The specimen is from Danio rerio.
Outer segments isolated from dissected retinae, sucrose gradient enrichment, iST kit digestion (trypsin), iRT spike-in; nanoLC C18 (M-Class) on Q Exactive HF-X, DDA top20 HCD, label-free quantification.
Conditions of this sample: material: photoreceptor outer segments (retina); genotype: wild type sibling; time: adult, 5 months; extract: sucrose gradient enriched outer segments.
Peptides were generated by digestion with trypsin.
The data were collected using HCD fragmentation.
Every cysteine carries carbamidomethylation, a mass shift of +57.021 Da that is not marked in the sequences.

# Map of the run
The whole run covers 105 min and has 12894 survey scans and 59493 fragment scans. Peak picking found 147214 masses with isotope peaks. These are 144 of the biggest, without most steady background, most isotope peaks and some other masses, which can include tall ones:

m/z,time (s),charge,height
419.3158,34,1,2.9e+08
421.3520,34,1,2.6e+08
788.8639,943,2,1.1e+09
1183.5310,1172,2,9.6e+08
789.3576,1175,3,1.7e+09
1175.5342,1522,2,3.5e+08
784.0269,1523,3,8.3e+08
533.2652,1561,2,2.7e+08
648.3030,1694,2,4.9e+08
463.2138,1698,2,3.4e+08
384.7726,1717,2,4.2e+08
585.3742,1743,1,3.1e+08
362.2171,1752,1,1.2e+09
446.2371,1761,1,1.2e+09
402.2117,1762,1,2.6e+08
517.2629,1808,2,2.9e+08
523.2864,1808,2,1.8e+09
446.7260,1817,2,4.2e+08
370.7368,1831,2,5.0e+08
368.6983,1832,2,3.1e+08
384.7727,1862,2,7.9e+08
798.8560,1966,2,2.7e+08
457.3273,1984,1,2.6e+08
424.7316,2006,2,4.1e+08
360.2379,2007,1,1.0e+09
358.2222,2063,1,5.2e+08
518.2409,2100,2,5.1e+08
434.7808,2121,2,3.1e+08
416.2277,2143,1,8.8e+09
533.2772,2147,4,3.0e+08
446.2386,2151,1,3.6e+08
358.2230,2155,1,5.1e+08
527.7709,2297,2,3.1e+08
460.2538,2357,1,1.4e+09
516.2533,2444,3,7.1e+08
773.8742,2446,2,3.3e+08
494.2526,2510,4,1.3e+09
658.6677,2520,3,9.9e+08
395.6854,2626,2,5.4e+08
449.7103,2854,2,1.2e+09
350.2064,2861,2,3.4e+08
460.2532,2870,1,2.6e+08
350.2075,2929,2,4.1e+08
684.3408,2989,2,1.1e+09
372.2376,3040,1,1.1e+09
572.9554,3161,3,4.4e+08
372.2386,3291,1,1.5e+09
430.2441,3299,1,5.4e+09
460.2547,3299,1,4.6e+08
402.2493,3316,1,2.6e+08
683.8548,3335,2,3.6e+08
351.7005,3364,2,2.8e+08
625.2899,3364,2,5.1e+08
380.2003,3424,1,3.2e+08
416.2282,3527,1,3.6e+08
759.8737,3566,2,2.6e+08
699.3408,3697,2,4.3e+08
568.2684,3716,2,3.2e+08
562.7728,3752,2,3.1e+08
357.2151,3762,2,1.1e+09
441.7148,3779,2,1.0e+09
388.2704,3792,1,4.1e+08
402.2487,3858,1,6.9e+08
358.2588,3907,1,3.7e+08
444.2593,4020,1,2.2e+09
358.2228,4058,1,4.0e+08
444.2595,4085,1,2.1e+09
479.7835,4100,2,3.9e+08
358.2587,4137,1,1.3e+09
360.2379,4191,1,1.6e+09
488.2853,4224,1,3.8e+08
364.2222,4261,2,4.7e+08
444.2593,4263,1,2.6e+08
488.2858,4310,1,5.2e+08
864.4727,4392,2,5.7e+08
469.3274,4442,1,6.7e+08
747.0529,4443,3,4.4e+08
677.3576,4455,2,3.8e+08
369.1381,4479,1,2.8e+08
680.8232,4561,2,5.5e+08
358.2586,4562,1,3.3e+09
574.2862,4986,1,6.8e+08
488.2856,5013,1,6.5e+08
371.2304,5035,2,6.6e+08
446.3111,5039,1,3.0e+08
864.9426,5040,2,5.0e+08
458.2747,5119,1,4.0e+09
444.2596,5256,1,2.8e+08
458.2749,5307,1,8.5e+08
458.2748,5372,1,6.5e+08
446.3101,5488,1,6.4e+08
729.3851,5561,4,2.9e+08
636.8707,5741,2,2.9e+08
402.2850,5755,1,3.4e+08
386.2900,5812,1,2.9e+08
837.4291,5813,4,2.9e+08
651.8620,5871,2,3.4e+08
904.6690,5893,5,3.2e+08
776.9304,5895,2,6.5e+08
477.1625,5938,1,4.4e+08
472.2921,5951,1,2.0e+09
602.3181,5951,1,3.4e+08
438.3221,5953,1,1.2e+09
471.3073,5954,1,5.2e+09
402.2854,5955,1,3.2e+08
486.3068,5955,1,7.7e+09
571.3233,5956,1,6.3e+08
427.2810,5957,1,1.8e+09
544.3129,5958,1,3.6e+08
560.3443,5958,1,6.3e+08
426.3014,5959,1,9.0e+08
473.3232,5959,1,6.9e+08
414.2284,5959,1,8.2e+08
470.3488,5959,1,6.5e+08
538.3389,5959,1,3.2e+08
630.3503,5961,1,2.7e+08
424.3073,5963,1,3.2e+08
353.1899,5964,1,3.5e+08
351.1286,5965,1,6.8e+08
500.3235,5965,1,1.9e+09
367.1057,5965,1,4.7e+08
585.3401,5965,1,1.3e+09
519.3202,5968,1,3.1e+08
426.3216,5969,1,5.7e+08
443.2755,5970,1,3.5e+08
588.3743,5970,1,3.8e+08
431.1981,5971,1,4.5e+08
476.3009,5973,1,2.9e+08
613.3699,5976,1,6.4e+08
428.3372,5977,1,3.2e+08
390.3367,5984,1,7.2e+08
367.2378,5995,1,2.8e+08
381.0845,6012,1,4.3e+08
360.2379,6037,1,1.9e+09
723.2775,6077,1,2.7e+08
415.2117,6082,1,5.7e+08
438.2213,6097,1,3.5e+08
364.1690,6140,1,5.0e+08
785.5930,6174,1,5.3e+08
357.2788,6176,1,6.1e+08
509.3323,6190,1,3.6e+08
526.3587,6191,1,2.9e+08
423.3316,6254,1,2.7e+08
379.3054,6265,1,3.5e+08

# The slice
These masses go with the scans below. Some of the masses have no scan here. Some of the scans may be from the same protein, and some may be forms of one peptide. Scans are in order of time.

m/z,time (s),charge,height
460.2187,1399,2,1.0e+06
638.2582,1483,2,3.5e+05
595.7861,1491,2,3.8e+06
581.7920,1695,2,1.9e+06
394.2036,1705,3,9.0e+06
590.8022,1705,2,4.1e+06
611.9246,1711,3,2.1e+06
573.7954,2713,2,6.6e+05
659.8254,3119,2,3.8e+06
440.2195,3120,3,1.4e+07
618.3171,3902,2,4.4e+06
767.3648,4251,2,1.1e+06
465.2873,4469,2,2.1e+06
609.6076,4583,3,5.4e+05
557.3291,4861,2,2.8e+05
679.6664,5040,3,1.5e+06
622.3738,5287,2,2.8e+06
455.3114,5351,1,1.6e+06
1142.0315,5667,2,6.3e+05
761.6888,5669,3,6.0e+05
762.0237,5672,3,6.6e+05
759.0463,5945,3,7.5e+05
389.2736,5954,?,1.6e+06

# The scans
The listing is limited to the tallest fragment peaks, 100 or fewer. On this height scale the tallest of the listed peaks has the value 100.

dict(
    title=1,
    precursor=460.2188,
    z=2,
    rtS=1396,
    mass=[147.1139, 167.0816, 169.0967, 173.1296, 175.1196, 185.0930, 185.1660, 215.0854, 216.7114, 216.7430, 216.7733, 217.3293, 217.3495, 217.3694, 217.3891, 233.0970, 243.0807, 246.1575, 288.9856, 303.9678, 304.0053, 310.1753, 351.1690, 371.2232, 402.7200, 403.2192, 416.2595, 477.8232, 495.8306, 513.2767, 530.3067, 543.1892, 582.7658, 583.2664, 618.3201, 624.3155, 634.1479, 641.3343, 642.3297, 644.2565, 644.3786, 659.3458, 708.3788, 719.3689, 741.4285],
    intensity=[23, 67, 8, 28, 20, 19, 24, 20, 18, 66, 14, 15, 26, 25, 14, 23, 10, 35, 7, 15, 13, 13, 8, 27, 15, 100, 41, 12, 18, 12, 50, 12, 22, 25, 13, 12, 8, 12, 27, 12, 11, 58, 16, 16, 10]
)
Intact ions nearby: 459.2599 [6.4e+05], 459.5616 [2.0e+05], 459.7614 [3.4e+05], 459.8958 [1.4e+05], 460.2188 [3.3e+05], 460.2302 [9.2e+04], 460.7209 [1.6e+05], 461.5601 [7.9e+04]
Proposed peptide: EMENGLAR (confidence 0.99)
Source protein: hexokinase (hk1, Q7ZUM3)
What each peak is:
ion	m/z
y1	175.1196
y2	246.1575
y4	416.2595
y5	530.3067
y6	659.3458
y5-NH3	513.2767
y6-H2O	641.3343
y6-NH3	642.3297
b2-H2O	243.0807
b5-H2O	543.1892
a2	233.0970

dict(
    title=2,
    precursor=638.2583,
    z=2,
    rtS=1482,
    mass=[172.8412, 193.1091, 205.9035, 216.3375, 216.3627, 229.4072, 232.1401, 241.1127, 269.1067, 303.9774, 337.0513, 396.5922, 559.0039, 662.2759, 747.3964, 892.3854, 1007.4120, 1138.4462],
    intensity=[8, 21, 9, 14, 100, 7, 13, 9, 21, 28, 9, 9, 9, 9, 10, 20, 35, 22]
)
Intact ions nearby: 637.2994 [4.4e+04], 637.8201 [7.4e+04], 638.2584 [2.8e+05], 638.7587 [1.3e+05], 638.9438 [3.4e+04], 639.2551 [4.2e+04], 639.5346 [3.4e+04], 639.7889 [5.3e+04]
Proposed peptide: HMDMVEGDEGR (confidence 0.99)
Source protein: hexokinase (hk1, Q7ZUM3)
What each peak is:
ion	m/z
y2	232.1401
y6	662.2759
y8	892.3854
y9	1007.4120
y10	1138.4462
b2	269.1067
a2	241.1127

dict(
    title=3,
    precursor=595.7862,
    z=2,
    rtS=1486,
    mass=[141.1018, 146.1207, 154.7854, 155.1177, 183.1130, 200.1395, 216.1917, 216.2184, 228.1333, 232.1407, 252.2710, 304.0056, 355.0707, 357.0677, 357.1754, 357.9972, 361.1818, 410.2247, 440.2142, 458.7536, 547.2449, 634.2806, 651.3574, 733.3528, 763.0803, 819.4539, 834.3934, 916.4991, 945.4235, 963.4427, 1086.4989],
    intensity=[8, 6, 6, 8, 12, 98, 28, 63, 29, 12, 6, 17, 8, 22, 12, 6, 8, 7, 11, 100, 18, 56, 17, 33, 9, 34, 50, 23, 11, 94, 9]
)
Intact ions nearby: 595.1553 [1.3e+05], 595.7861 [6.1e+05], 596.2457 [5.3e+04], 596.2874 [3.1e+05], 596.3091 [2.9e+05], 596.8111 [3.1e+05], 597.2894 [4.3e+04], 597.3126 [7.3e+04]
Proposed peptide: NIETVSGEEGR (confidence 0.99)
Source protein: hexokinase (hk1, Q7ZUM3)
What each peak is:
ion	m/z
y2	232.1407
y3	361.1818
y5	547.2449
y6	634.2806
y7	733.3528
y8	834.3934
y9	963.4427
b2	228.1333
b3	357.1754
y9-H2O	945.4235
b4-H2O	440.2142
a2	200.1395

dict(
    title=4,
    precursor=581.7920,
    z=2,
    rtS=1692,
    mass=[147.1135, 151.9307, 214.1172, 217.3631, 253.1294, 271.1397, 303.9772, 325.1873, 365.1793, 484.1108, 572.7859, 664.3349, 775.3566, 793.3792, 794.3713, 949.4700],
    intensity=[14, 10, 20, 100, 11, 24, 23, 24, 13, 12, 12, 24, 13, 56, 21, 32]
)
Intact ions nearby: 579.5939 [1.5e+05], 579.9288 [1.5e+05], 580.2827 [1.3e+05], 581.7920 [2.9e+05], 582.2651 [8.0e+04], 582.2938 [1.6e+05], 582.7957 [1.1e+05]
Proposed peptide: VNGVEGM[Oxidation]DVVK (confidence 0.99)
Source protein: hexokinase (hk1, Q7ZUM3)
What each peak is:
ion	m/z
y1	147.1135
y6	664.3349
y7	793.3792
y9	949.4700
b2	214.1172
b3	271.1397
b3-H2O	253.1294
precursor-H2O^2	572.7859

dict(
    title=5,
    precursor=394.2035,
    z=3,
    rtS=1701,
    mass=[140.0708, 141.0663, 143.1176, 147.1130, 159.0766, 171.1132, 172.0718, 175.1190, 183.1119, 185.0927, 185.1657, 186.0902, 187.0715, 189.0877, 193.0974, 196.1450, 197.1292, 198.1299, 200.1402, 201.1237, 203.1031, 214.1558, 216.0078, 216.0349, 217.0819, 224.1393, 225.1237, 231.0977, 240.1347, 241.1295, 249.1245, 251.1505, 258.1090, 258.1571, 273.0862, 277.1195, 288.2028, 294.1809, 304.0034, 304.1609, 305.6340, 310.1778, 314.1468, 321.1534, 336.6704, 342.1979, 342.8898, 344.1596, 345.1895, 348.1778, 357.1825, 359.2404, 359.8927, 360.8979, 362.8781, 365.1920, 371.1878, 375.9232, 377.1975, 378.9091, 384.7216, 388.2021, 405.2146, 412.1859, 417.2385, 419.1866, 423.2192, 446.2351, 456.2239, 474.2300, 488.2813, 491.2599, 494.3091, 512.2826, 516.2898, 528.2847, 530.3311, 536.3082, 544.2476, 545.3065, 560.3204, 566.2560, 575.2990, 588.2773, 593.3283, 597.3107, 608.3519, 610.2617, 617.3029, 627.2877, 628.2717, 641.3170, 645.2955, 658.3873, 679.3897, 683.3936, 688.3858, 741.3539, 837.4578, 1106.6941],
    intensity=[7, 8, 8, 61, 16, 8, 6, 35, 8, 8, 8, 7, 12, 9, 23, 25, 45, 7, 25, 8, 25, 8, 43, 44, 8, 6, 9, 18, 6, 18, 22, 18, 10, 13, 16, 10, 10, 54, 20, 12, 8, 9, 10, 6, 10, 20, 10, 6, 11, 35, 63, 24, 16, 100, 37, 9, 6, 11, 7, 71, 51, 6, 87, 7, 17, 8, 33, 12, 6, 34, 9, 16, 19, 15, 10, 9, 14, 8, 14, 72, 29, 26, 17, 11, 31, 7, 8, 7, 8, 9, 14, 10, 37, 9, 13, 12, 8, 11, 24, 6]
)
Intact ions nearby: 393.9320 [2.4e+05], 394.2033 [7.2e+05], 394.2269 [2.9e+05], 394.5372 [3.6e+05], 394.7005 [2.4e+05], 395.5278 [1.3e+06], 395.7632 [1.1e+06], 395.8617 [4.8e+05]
Proposed peptide: TRSENGLEFK (confidence 0.99)
Source protein: Non-selective voltage-gated ion channel VDAC1 (vdac1, Q6NWC1)
What each peak is:
ion	m/z
y1	147.1130
y2	294.1809
y3	423.2192
y4	536.3082
y5	593.3283
b2	258.1571
b3	345.1895
b4	474.2300
b5	588.2773
b6	645.2955
y3-H2O	405.2146
b2-NH3	241.1295
b4-H2O	456.2239
b6-H2O	627.2877
b6-NH3	628.2717
b6-H2O^2	314.1468
b7-NH3	741.3539
a4	446.2351
a6	617.3029
precursor-H2O^3	388.2021

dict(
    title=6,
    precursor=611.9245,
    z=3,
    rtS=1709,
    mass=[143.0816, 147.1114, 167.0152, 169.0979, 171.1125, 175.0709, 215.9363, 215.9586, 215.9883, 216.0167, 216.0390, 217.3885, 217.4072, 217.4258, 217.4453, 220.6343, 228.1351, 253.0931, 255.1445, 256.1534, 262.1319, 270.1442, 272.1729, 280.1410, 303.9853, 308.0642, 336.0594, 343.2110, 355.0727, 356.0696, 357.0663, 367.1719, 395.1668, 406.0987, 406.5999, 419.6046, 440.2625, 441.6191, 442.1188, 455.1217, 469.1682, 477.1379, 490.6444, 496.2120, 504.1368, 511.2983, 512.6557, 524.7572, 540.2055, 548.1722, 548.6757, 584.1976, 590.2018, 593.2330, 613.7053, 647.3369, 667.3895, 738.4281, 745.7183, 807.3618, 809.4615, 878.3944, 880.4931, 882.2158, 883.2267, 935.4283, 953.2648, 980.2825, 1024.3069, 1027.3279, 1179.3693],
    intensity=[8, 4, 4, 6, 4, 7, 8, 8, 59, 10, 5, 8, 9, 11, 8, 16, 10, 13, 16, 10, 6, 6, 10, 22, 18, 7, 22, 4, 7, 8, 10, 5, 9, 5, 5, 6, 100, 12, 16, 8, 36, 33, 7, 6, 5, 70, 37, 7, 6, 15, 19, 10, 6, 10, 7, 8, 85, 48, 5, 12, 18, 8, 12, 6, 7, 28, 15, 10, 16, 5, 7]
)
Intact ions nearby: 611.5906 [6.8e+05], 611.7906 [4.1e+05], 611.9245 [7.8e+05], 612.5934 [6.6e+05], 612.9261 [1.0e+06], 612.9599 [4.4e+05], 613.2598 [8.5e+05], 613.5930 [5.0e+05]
Proposed peptide: no reliable match

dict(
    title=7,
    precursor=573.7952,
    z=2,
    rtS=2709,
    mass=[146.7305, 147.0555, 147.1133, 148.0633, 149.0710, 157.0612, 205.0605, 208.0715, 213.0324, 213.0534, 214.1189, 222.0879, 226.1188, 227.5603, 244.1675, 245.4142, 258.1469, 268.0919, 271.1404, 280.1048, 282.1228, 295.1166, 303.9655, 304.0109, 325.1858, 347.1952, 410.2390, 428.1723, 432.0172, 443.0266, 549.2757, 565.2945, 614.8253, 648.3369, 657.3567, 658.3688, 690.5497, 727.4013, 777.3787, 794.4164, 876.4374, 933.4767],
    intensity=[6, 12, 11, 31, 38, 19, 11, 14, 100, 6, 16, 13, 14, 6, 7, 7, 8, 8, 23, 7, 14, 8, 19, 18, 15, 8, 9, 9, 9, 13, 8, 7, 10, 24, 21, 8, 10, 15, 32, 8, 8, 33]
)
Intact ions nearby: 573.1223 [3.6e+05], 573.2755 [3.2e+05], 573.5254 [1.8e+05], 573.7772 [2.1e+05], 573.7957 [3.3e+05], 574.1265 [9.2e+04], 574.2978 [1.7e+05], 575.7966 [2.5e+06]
Compared with scan 4, the neutral mass is about 15.99 Da lighter. The peaks in common include scan 4's b2, b3 and y1. Shifted by that mass: that scan's y6 to 648.3369, y7 to 777.3787, y9 to 933.4767.
Proposed peptide: VNGVEGMDVVK (confidence 0.99)
Source protein: hexokinase (hk1, Q7ZUM3)
What each peak is:
ion	m/z
y1	147.1133
y6	648.3369
y7	777.3787
y8	876.4374
y9	933.4767
b2	214.1189
b3	271.1404

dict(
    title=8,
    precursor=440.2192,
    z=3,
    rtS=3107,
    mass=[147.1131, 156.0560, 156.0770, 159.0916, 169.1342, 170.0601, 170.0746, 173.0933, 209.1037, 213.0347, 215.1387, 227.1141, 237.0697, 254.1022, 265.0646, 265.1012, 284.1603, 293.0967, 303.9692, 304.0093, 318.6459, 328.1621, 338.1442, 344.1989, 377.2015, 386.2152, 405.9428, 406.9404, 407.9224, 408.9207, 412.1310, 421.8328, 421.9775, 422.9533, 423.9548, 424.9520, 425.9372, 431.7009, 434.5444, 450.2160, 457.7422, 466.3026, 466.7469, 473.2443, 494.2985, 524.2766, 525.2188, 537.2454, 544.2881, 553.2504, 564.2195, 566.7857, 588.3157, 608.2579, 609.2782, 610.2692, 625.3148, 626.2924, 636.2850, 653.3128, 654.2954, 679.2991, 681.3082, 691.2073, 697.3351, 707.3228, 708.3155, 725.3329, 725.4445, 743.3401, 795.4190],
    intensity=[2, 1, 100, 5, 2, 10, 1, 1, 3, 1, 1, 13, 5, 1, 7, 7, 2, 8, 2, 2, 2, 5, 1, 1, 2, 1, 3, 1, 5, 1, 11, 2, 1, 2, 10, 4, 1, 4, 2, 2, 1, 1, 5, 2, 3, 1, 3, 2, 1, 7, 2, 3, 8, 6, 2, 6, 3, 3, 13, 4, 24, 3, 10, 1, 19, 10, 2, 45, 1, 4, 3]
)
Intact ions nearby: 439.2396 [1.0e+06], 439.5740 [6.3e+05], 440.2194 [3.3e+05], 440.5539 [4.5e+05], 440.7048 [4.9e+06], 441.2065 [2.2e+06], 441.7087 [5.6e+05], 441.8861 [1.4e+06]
Proposed peptide: WAEHGLTFTEK (confidence 0.90)
Source protein: Non-selective voltage-gated ion channel VDAC1 (vdac1, Q6NWC1)
What each peak is:
ion	m/z
y1	147.1131
y3	377.2015
y4	524.2766
y5	625.3148
y7	795.4190
y8^2	466.7469
y10^2	566.7857
y8-H2O^2	457.7422
precursor-NH3^3	434.5444
W immonium	159.0916

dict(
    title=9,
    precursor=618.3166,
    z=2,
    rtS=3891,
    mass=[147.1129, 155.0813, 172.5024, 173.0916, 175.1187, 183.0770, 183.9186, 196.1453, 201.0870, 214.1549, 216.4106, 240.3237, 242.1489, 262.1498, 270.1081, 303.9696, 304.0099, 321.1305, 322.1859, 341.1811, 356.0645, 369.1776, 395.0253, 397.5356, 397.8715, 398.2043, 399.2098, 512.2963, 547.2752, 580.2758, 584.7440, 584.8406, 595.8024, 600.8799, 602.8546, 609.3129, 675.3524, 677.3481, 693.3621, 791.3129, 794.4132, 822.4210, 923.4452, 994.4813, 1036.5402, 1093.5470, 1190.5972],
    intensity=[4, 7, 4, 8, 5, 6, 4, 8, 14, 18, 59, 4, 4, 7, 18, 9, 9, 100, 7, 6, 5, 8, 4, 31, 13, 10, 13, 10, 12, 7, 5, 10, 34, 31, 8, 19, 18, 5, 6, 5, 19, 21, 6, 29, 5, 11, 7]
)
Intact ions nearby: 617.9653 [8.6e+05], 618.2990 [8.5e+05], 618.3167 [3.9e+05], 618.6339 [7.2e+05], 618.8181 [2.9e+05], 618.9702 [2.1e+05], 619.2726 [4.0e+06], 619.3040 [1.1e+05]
Proposed peptide: QIAETLEEFR (confidence 0.99)
Source protein: hexokinase (hk1, Q7ZUM3)
What each peak is:
ion	m/z
y1	175.1187
y2	322.1859
y4	580.2758
y5	693.3621
y6	794.4132
y7	923.4452
y8	994.4813
b2	242.1489
y5-H2O	675.3524
a2	214.1549
precursor-H2O^2	609.3129

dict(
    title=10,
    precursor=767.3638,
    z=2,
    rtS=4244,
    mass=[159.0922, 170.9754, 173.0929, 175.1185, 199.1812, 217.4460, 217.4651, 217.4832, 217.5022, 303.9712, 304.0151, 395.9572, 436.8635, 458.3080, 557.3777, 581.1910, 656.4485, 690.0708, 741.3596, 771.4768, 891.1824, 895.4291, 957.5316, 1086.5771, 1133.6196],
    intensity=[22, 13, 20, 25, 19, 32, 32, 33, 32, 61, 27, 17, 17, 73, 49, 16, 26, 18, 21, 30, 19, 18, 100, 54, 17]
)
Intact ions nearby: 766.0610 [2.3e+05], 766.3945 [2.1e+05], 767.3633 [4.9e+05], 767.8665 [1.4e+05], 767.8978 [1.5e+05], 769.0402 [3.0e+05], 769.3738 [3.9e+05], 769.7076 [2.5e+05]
Proposed peptide: ATDCEGEDVVGLLR (confidence 0.99)
Source protein: hexokinase (hk1, Q7ZUM3)
What each peak is:
ion	m/z
y1	175.1185
y4	458.3080
y5	557.3777
y6	656.4485
y7	771.4768
y9	957.5316
y10	1086.5771
b2	173.0929

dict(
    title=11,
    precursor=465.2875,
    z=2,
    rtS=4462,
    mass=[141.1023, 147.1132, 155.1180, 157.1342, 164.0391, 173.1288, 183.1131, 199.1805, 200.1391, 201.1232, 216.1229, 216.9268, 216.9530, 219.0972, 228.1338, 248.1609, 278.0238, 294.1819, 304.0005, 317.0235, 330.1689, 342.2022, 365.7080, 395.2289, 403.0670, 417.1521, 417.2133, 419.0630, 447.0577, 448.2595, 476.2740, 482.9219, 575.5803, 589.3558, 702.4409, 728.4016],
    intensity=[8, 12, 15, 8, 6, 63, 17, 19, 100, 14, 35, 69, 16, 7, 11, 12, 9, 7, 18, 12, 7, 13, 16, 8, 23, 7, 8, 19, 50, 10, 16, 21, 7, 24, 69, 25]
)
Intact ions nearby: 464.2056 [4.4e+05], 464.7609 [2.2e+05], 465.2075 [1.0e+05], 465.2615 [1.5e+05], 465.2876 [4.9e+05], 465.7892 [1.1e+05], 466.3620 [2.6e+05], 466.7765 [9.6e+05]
Proposed peptide: NILIDLTK (confidence 0.98)
Source protein: hexokinase (hk1, Q7ZUM3)
What each peak is:
ion	m/z
y1	147.1132
y2	248.1609
y4	476.2740
y5	589.3558
y6	702.4409
b2	228.1338
a2	200.1391
int. DLT	330.1689
int. LID	342.2022

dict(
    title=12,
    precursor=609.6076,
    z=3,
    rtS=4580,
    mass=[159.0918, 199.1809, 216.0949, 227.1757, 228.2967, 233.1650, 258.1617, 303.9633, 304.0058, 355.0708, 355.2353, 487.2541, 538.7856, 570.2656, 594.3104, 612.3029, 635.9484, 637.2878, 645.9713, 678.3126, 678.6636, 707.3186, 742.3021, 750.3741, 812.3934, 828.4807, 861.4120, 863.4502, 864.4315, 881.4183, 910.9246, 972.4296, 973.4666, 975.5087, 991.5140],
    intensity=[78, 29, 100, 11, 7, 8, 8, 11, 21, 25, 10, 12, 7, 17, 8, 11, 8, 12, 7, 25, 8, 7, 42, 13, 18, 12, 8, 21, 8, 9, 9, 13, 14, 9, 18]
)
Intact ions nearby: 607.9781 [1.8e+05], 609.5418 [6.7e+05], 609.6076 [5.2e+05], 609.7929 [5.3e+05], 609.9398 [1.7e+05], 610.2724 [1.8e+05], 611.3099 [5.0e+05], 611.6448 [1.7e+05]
Proposed peptide: LFDHVAECLGDFM[Oxidation]EK (confidence 0.90)
Source protein: hexokinase (hk1, Q7ZUM3)
What each peak is:
ion	m/z
y4	570.2656
y6	742.3021
b5	612.3029
b7	812.3934
b8	972.4296
y6-CH4SO	678.3126
b5-H2O	594.3104
a2	233.1650

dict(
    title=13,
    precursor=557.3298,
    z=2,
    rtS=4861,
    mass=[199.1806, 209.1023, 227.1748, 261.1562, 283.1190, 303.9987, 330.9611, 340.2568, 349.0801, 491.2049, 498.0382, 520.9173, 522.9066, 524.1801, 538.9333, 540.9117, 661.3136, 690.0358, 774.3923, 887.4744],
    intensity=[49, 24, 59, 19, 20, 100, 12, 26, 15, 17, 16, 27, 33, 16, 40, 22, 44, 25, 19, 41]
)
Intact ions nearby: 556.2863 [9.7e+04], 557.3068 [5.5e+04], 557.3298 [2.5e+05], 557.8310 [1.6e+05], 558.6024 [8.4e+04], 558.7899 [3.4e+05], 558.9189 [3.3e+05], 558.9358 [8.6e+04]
Proposed peptide: ILLLGLDN[Deamidated]GGK (confidence 0.98)
Source protein: ADP-ribosylation factor-like protein 3 (arl3, Q1MTE5)
What each peak is:
ion	m/z
y3	261.1562
y5	491.2049
y7	661.3136
y8	774.3923
y9	887.4744
b2	227.1748
b3	340.2568
a2	199.1806

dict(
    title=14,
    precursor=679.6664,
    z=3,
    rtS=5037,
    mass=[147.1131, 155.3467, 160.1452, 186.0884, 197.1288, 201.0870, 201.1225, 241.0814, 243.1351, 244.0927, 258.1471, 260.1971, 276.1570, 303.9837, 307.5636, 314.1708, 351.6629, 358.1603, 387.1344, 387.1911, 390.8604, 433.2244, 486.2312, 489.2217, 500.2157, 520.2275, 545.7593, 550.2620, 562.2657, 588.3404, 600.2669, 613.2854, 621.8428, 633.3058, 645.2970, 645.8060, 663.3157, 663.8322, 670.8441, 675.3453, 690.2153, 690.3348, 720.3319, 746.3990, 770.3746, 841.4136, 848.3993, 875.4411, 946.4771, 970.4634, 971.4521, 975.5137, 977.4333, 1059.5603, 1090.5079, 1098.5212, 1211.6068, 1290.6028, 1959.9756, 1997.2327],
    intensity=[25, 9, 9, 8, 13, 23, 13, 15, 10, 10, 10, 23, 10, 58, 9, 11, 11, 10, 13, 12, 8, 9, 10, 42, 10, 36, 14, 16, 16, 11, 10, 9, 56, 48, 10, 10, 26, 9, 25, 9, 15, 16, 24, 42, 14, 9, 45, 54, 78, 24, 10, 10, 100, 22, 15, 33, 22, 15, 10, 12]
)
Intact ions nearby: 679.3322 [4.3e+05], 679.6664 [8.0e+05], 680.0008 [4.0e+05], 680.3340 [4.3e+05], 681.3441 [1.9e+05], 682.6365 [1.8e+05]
Proposed peptide: RFEETGQELAELLDEEK as its M+1 isotope (confidence 0.99)
Source protein: ADP-ribosylation factor-like protein 3 (arl3, Q1MTE5)
What each peak is:
ion	m/z
y1	147.1131
y2	276.1570
y4	520.2275
y5	633.3058
y6	746.3990
y7	875.4411
y8	946.4771
y9	1059.5603
b3	433.2244
b4	562.2657
b5	663.3157
b6	720.3319
b7	848.3993
b8	977.4333
b8^2	489.2217
b9	1090.5079
b9^2	545.7593
b11	1290.6028
b11^2	645.8060
y2-H2O	258.1471
y3-H2O	387.1911
b5-H2O	645.2970
b6-H2O^2	351.6629
int. GQ	186.0884
int. AE	201.0870
int. EL	243.1351
int. ELA	314.1708
int. LDE	358.1603

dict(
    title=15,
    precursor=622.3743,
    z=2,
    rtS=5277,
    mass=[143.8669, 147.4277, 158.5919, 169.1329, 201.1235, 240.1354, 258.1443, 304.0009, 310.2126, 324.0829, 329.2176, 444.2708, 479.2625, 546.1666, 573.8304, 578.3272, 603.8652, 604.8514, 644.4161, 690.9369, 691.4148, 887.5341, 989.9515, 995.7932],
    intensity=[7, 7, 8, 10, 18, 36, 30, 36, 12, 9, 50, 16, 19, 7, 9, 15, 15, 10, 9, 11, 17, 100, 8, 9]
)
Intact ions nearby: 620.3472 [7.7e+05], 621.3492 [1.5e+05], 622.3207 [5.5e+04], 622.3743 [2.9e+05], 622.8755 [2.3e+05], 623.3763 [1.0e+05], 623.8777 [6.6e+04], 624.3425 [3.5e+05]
Proposed peptide: LSGVPVLVFANK (confidence 0.99)
Source protein: ADP-ribosylation factor-like protein 3 (arl3, Q1MTE5)
What each peak is:
ion	m/z
y4	479.2625
y5	578.3272
y6	691.4148
y8	887.5341
y8^2	444.2708
b2	201.1235
b3	258.1443
b3-H2O	240.1354
int. PVL	310.2126

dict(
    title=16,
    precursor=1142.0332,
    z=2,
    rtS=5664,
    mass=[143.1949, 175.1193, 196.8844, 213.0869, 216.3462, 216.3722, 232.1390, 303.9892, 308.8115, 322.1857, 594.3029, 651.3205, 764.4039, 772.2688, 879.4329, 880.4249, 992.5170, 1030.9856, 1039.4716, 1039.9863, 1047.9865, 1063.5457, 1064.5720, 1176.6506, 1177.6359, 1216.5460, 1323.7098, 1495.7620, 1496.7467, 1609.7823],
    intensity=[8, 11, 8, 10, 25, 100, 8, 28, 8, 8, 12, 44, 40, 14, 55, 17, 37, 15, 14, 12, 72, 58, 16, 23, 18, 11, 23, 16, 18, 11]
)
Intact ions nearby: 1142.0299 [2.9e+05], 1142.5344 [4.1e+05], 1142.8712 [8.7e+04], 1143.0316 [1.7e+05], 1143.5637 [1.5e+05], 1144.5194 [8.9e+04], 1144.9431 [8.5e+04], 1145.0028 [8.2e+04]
Proposed peptide: STPDGSENGDFLALDLGGTNFR (confidence 0.99)
Source protein: hexokinase (hk1, Q7ZUM3)
What each peak is:
ion	m/z
y1	175.1193
y2	322.1857
y5	594.3029
y6	651.3205
y7	764.4039
y8	879.4329
y9	992.5170
y10	1063.5457
y11	1176.6506
y12	1323.7098
y14	1495.7620
y15	1609.7823
y20^2	1047.9865
y20-NH3^2	1039.4716
int. PD	213.0869

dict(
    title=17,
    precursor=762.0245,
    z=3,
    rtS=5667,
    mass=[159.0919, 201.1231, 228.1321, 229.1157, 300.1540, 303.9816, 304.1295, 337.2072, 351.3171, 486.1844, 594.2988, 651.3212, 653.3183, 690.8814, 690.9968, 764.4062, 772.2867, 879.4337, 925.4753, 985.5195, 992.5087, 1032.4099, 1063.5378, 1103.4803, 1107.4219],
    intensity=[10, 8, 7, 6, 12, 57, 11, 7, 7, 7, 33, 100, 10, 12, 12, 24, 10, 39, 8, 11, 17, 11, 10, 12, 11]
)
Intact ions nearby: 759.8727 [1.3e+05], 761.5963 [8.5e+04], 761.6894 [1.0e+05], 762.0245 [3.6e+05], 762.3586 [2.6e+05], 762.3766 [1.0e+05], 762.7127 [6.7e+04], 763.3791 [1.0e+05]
Proposed peptide: STPDGSENGDFLALDLGGTNFR as its M+1 isotope (confidence 0.85); or none of these (confidence 0.15)
Source protein: hexokinase (hk1, Q7ZUM3)
What each peak is:
ion	m/z
y5	594.2988
y6	651.3212
y7	764.4062
y8	879.4337
y9	992.5087
y10	1063.5378
b11	1107.4219
int. LGG	228.1321
int. ALD	300.1540
int. PDGSE	486.1844

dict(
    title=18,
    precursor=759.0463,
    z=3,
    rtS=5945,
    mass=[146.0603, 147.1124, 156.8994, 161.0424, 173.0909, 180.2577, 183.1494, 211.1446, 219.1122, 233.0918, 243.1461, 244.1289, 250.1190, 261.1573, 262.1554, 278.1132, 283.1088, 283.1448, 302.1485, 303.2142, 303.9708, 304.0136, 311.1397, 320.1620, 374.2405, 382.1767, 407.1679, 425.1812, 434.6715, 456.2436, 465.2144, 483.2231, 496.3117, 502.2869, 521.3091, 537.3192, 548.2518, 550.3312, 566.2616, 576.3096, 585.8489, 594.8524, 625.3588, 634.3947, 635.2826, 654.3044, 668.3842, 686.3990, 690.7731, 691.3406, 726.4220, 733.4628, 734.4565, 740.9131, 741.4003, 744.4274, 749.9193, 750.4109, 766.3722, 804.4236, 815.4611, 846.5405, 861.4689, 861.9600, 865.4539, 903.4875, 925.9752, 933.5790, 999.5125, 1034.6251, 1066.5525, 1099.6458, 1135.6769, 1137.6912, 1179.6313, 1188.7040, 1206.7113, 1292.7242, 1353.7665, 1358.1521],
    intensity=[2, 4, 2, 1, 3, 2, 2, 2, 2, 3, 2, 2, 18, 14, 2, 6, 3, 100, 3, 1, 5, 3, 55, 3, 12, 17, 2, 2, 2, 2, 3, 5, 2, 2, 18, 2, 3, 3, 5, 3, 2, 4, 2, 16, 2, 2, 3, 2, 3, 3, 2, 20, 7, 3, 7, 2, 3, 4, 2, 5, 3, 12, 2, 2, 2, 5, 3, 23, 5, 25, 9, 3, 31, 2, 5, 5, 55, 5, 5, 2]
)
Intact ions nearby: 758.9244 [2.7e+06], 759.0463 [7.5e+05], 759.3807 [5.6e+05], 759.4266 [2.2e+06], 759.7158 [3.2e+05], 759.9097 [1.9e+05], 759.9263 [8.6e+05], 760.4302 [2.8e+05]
Proposed peptide: NYFENTDVLIYVIDSADRK (confidence 0.90)
Source protein: ADP-ribosylation factor-like protein 3 (arl3, Q1MTE5)
What each peak is:
ion	m/z
y1	147.1124
y2	303.2142
y5	576.3096
y6	691.3406
y7	804.4236
y8	903.4875
y9	1066.5525
y10	1179.6313
y11	1292.7242
y15^2	861.4689
y16^2	925.9752
y17^2	999.5125
b2	278.1132
b3	425.1812
b3-H2O	407.1679
a2	250.1190
Probably mixed in: YFATTSIVLFLNK, 2+, precursor 758.92. Ions: y2 261.1573, b2 311.1397, y3 374.2405, b3 382.1767, b4 483.2231, y4 521.3091, y5 634.3947, y6 733.4628, y7 846.5405, y8 933.5790, y9 1034.6251, y10 1135.6769, y11 1206.7113

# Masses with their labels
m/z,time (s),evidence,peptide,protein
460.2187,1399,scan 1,EMENGLAR,hk1
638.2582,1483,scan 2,HMDMVEGDEGR,hk1
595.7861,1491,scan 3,NIETVSGEEGR,hk1
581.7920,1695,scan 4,VNGVEGM[Oxidation]DVVK,hk1
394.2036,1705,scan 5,TRSENGLEFK,vdac1
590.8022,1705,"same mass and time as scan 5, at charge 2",TRSENGLEFK,vdac1
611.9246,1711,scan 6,unknown,-
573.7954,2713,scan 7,VNGVEGMDVVK,hk1
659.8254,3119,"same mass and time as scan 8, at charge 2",WAEHGLTFTEK,vdac1
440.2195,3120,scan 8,WAEHGLTFTEK,vdac1
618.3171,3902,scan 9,QIAETLEEFR,hk1
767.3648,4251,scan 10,ATDCEGEDVVGLLR,hk1
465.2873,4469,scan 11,NILIDLTK,hk1
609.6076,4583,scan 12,LFDHVAECLGDFM[Oxidation]EK,hk1
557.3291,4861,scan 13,ILLLGLDN[Deamidated]GGK,arl3
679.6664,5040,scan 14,RFEETGQELAELLDEEK as its M+1 isotope,arl3
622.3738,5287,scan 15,LSGVPVLVFANK,arl3
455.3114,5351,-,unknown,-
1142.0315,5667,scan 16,STPDGSENGDFLALDLGGTNFR,hk1
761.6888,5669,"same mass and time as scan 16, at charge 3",STPDGSENGDFLALDLGGTNFR,hk1
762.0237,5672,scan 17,STPDGSENGDFLALDLGGTNFR as its M+1 isotope,hk1
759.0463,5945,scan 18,NYFENTDVLIYVIDSADRK,arl3
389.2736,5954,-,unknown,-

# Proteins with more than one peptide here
- Scans 1, 2, 3, 4, 7, 9, 10, 11, 12, 16 and 17: 9 peptides of hexokinase (hk1, Q7ZUM3). These scans cover residues 46-53, 126-140, 177-187, 244-254, 469-478, 518-539, 625-638, 692-702 and 756-763 of its 918 residues.
- Scans 5 and 8: 2 peptides of Non-selective voltage-gated ion channel VDAC1 (vdac1, Q6NWC1). These scans cover residues 33-42 and 64-74 of its 283 residues.
- Scans 13, 14, 15 and 18: 4 peptides of ADP-ribosylation factor-like protein 3 (arl3, Q1MTE5). These scans cover residues 20-30 and 80-127 of its 182 residues.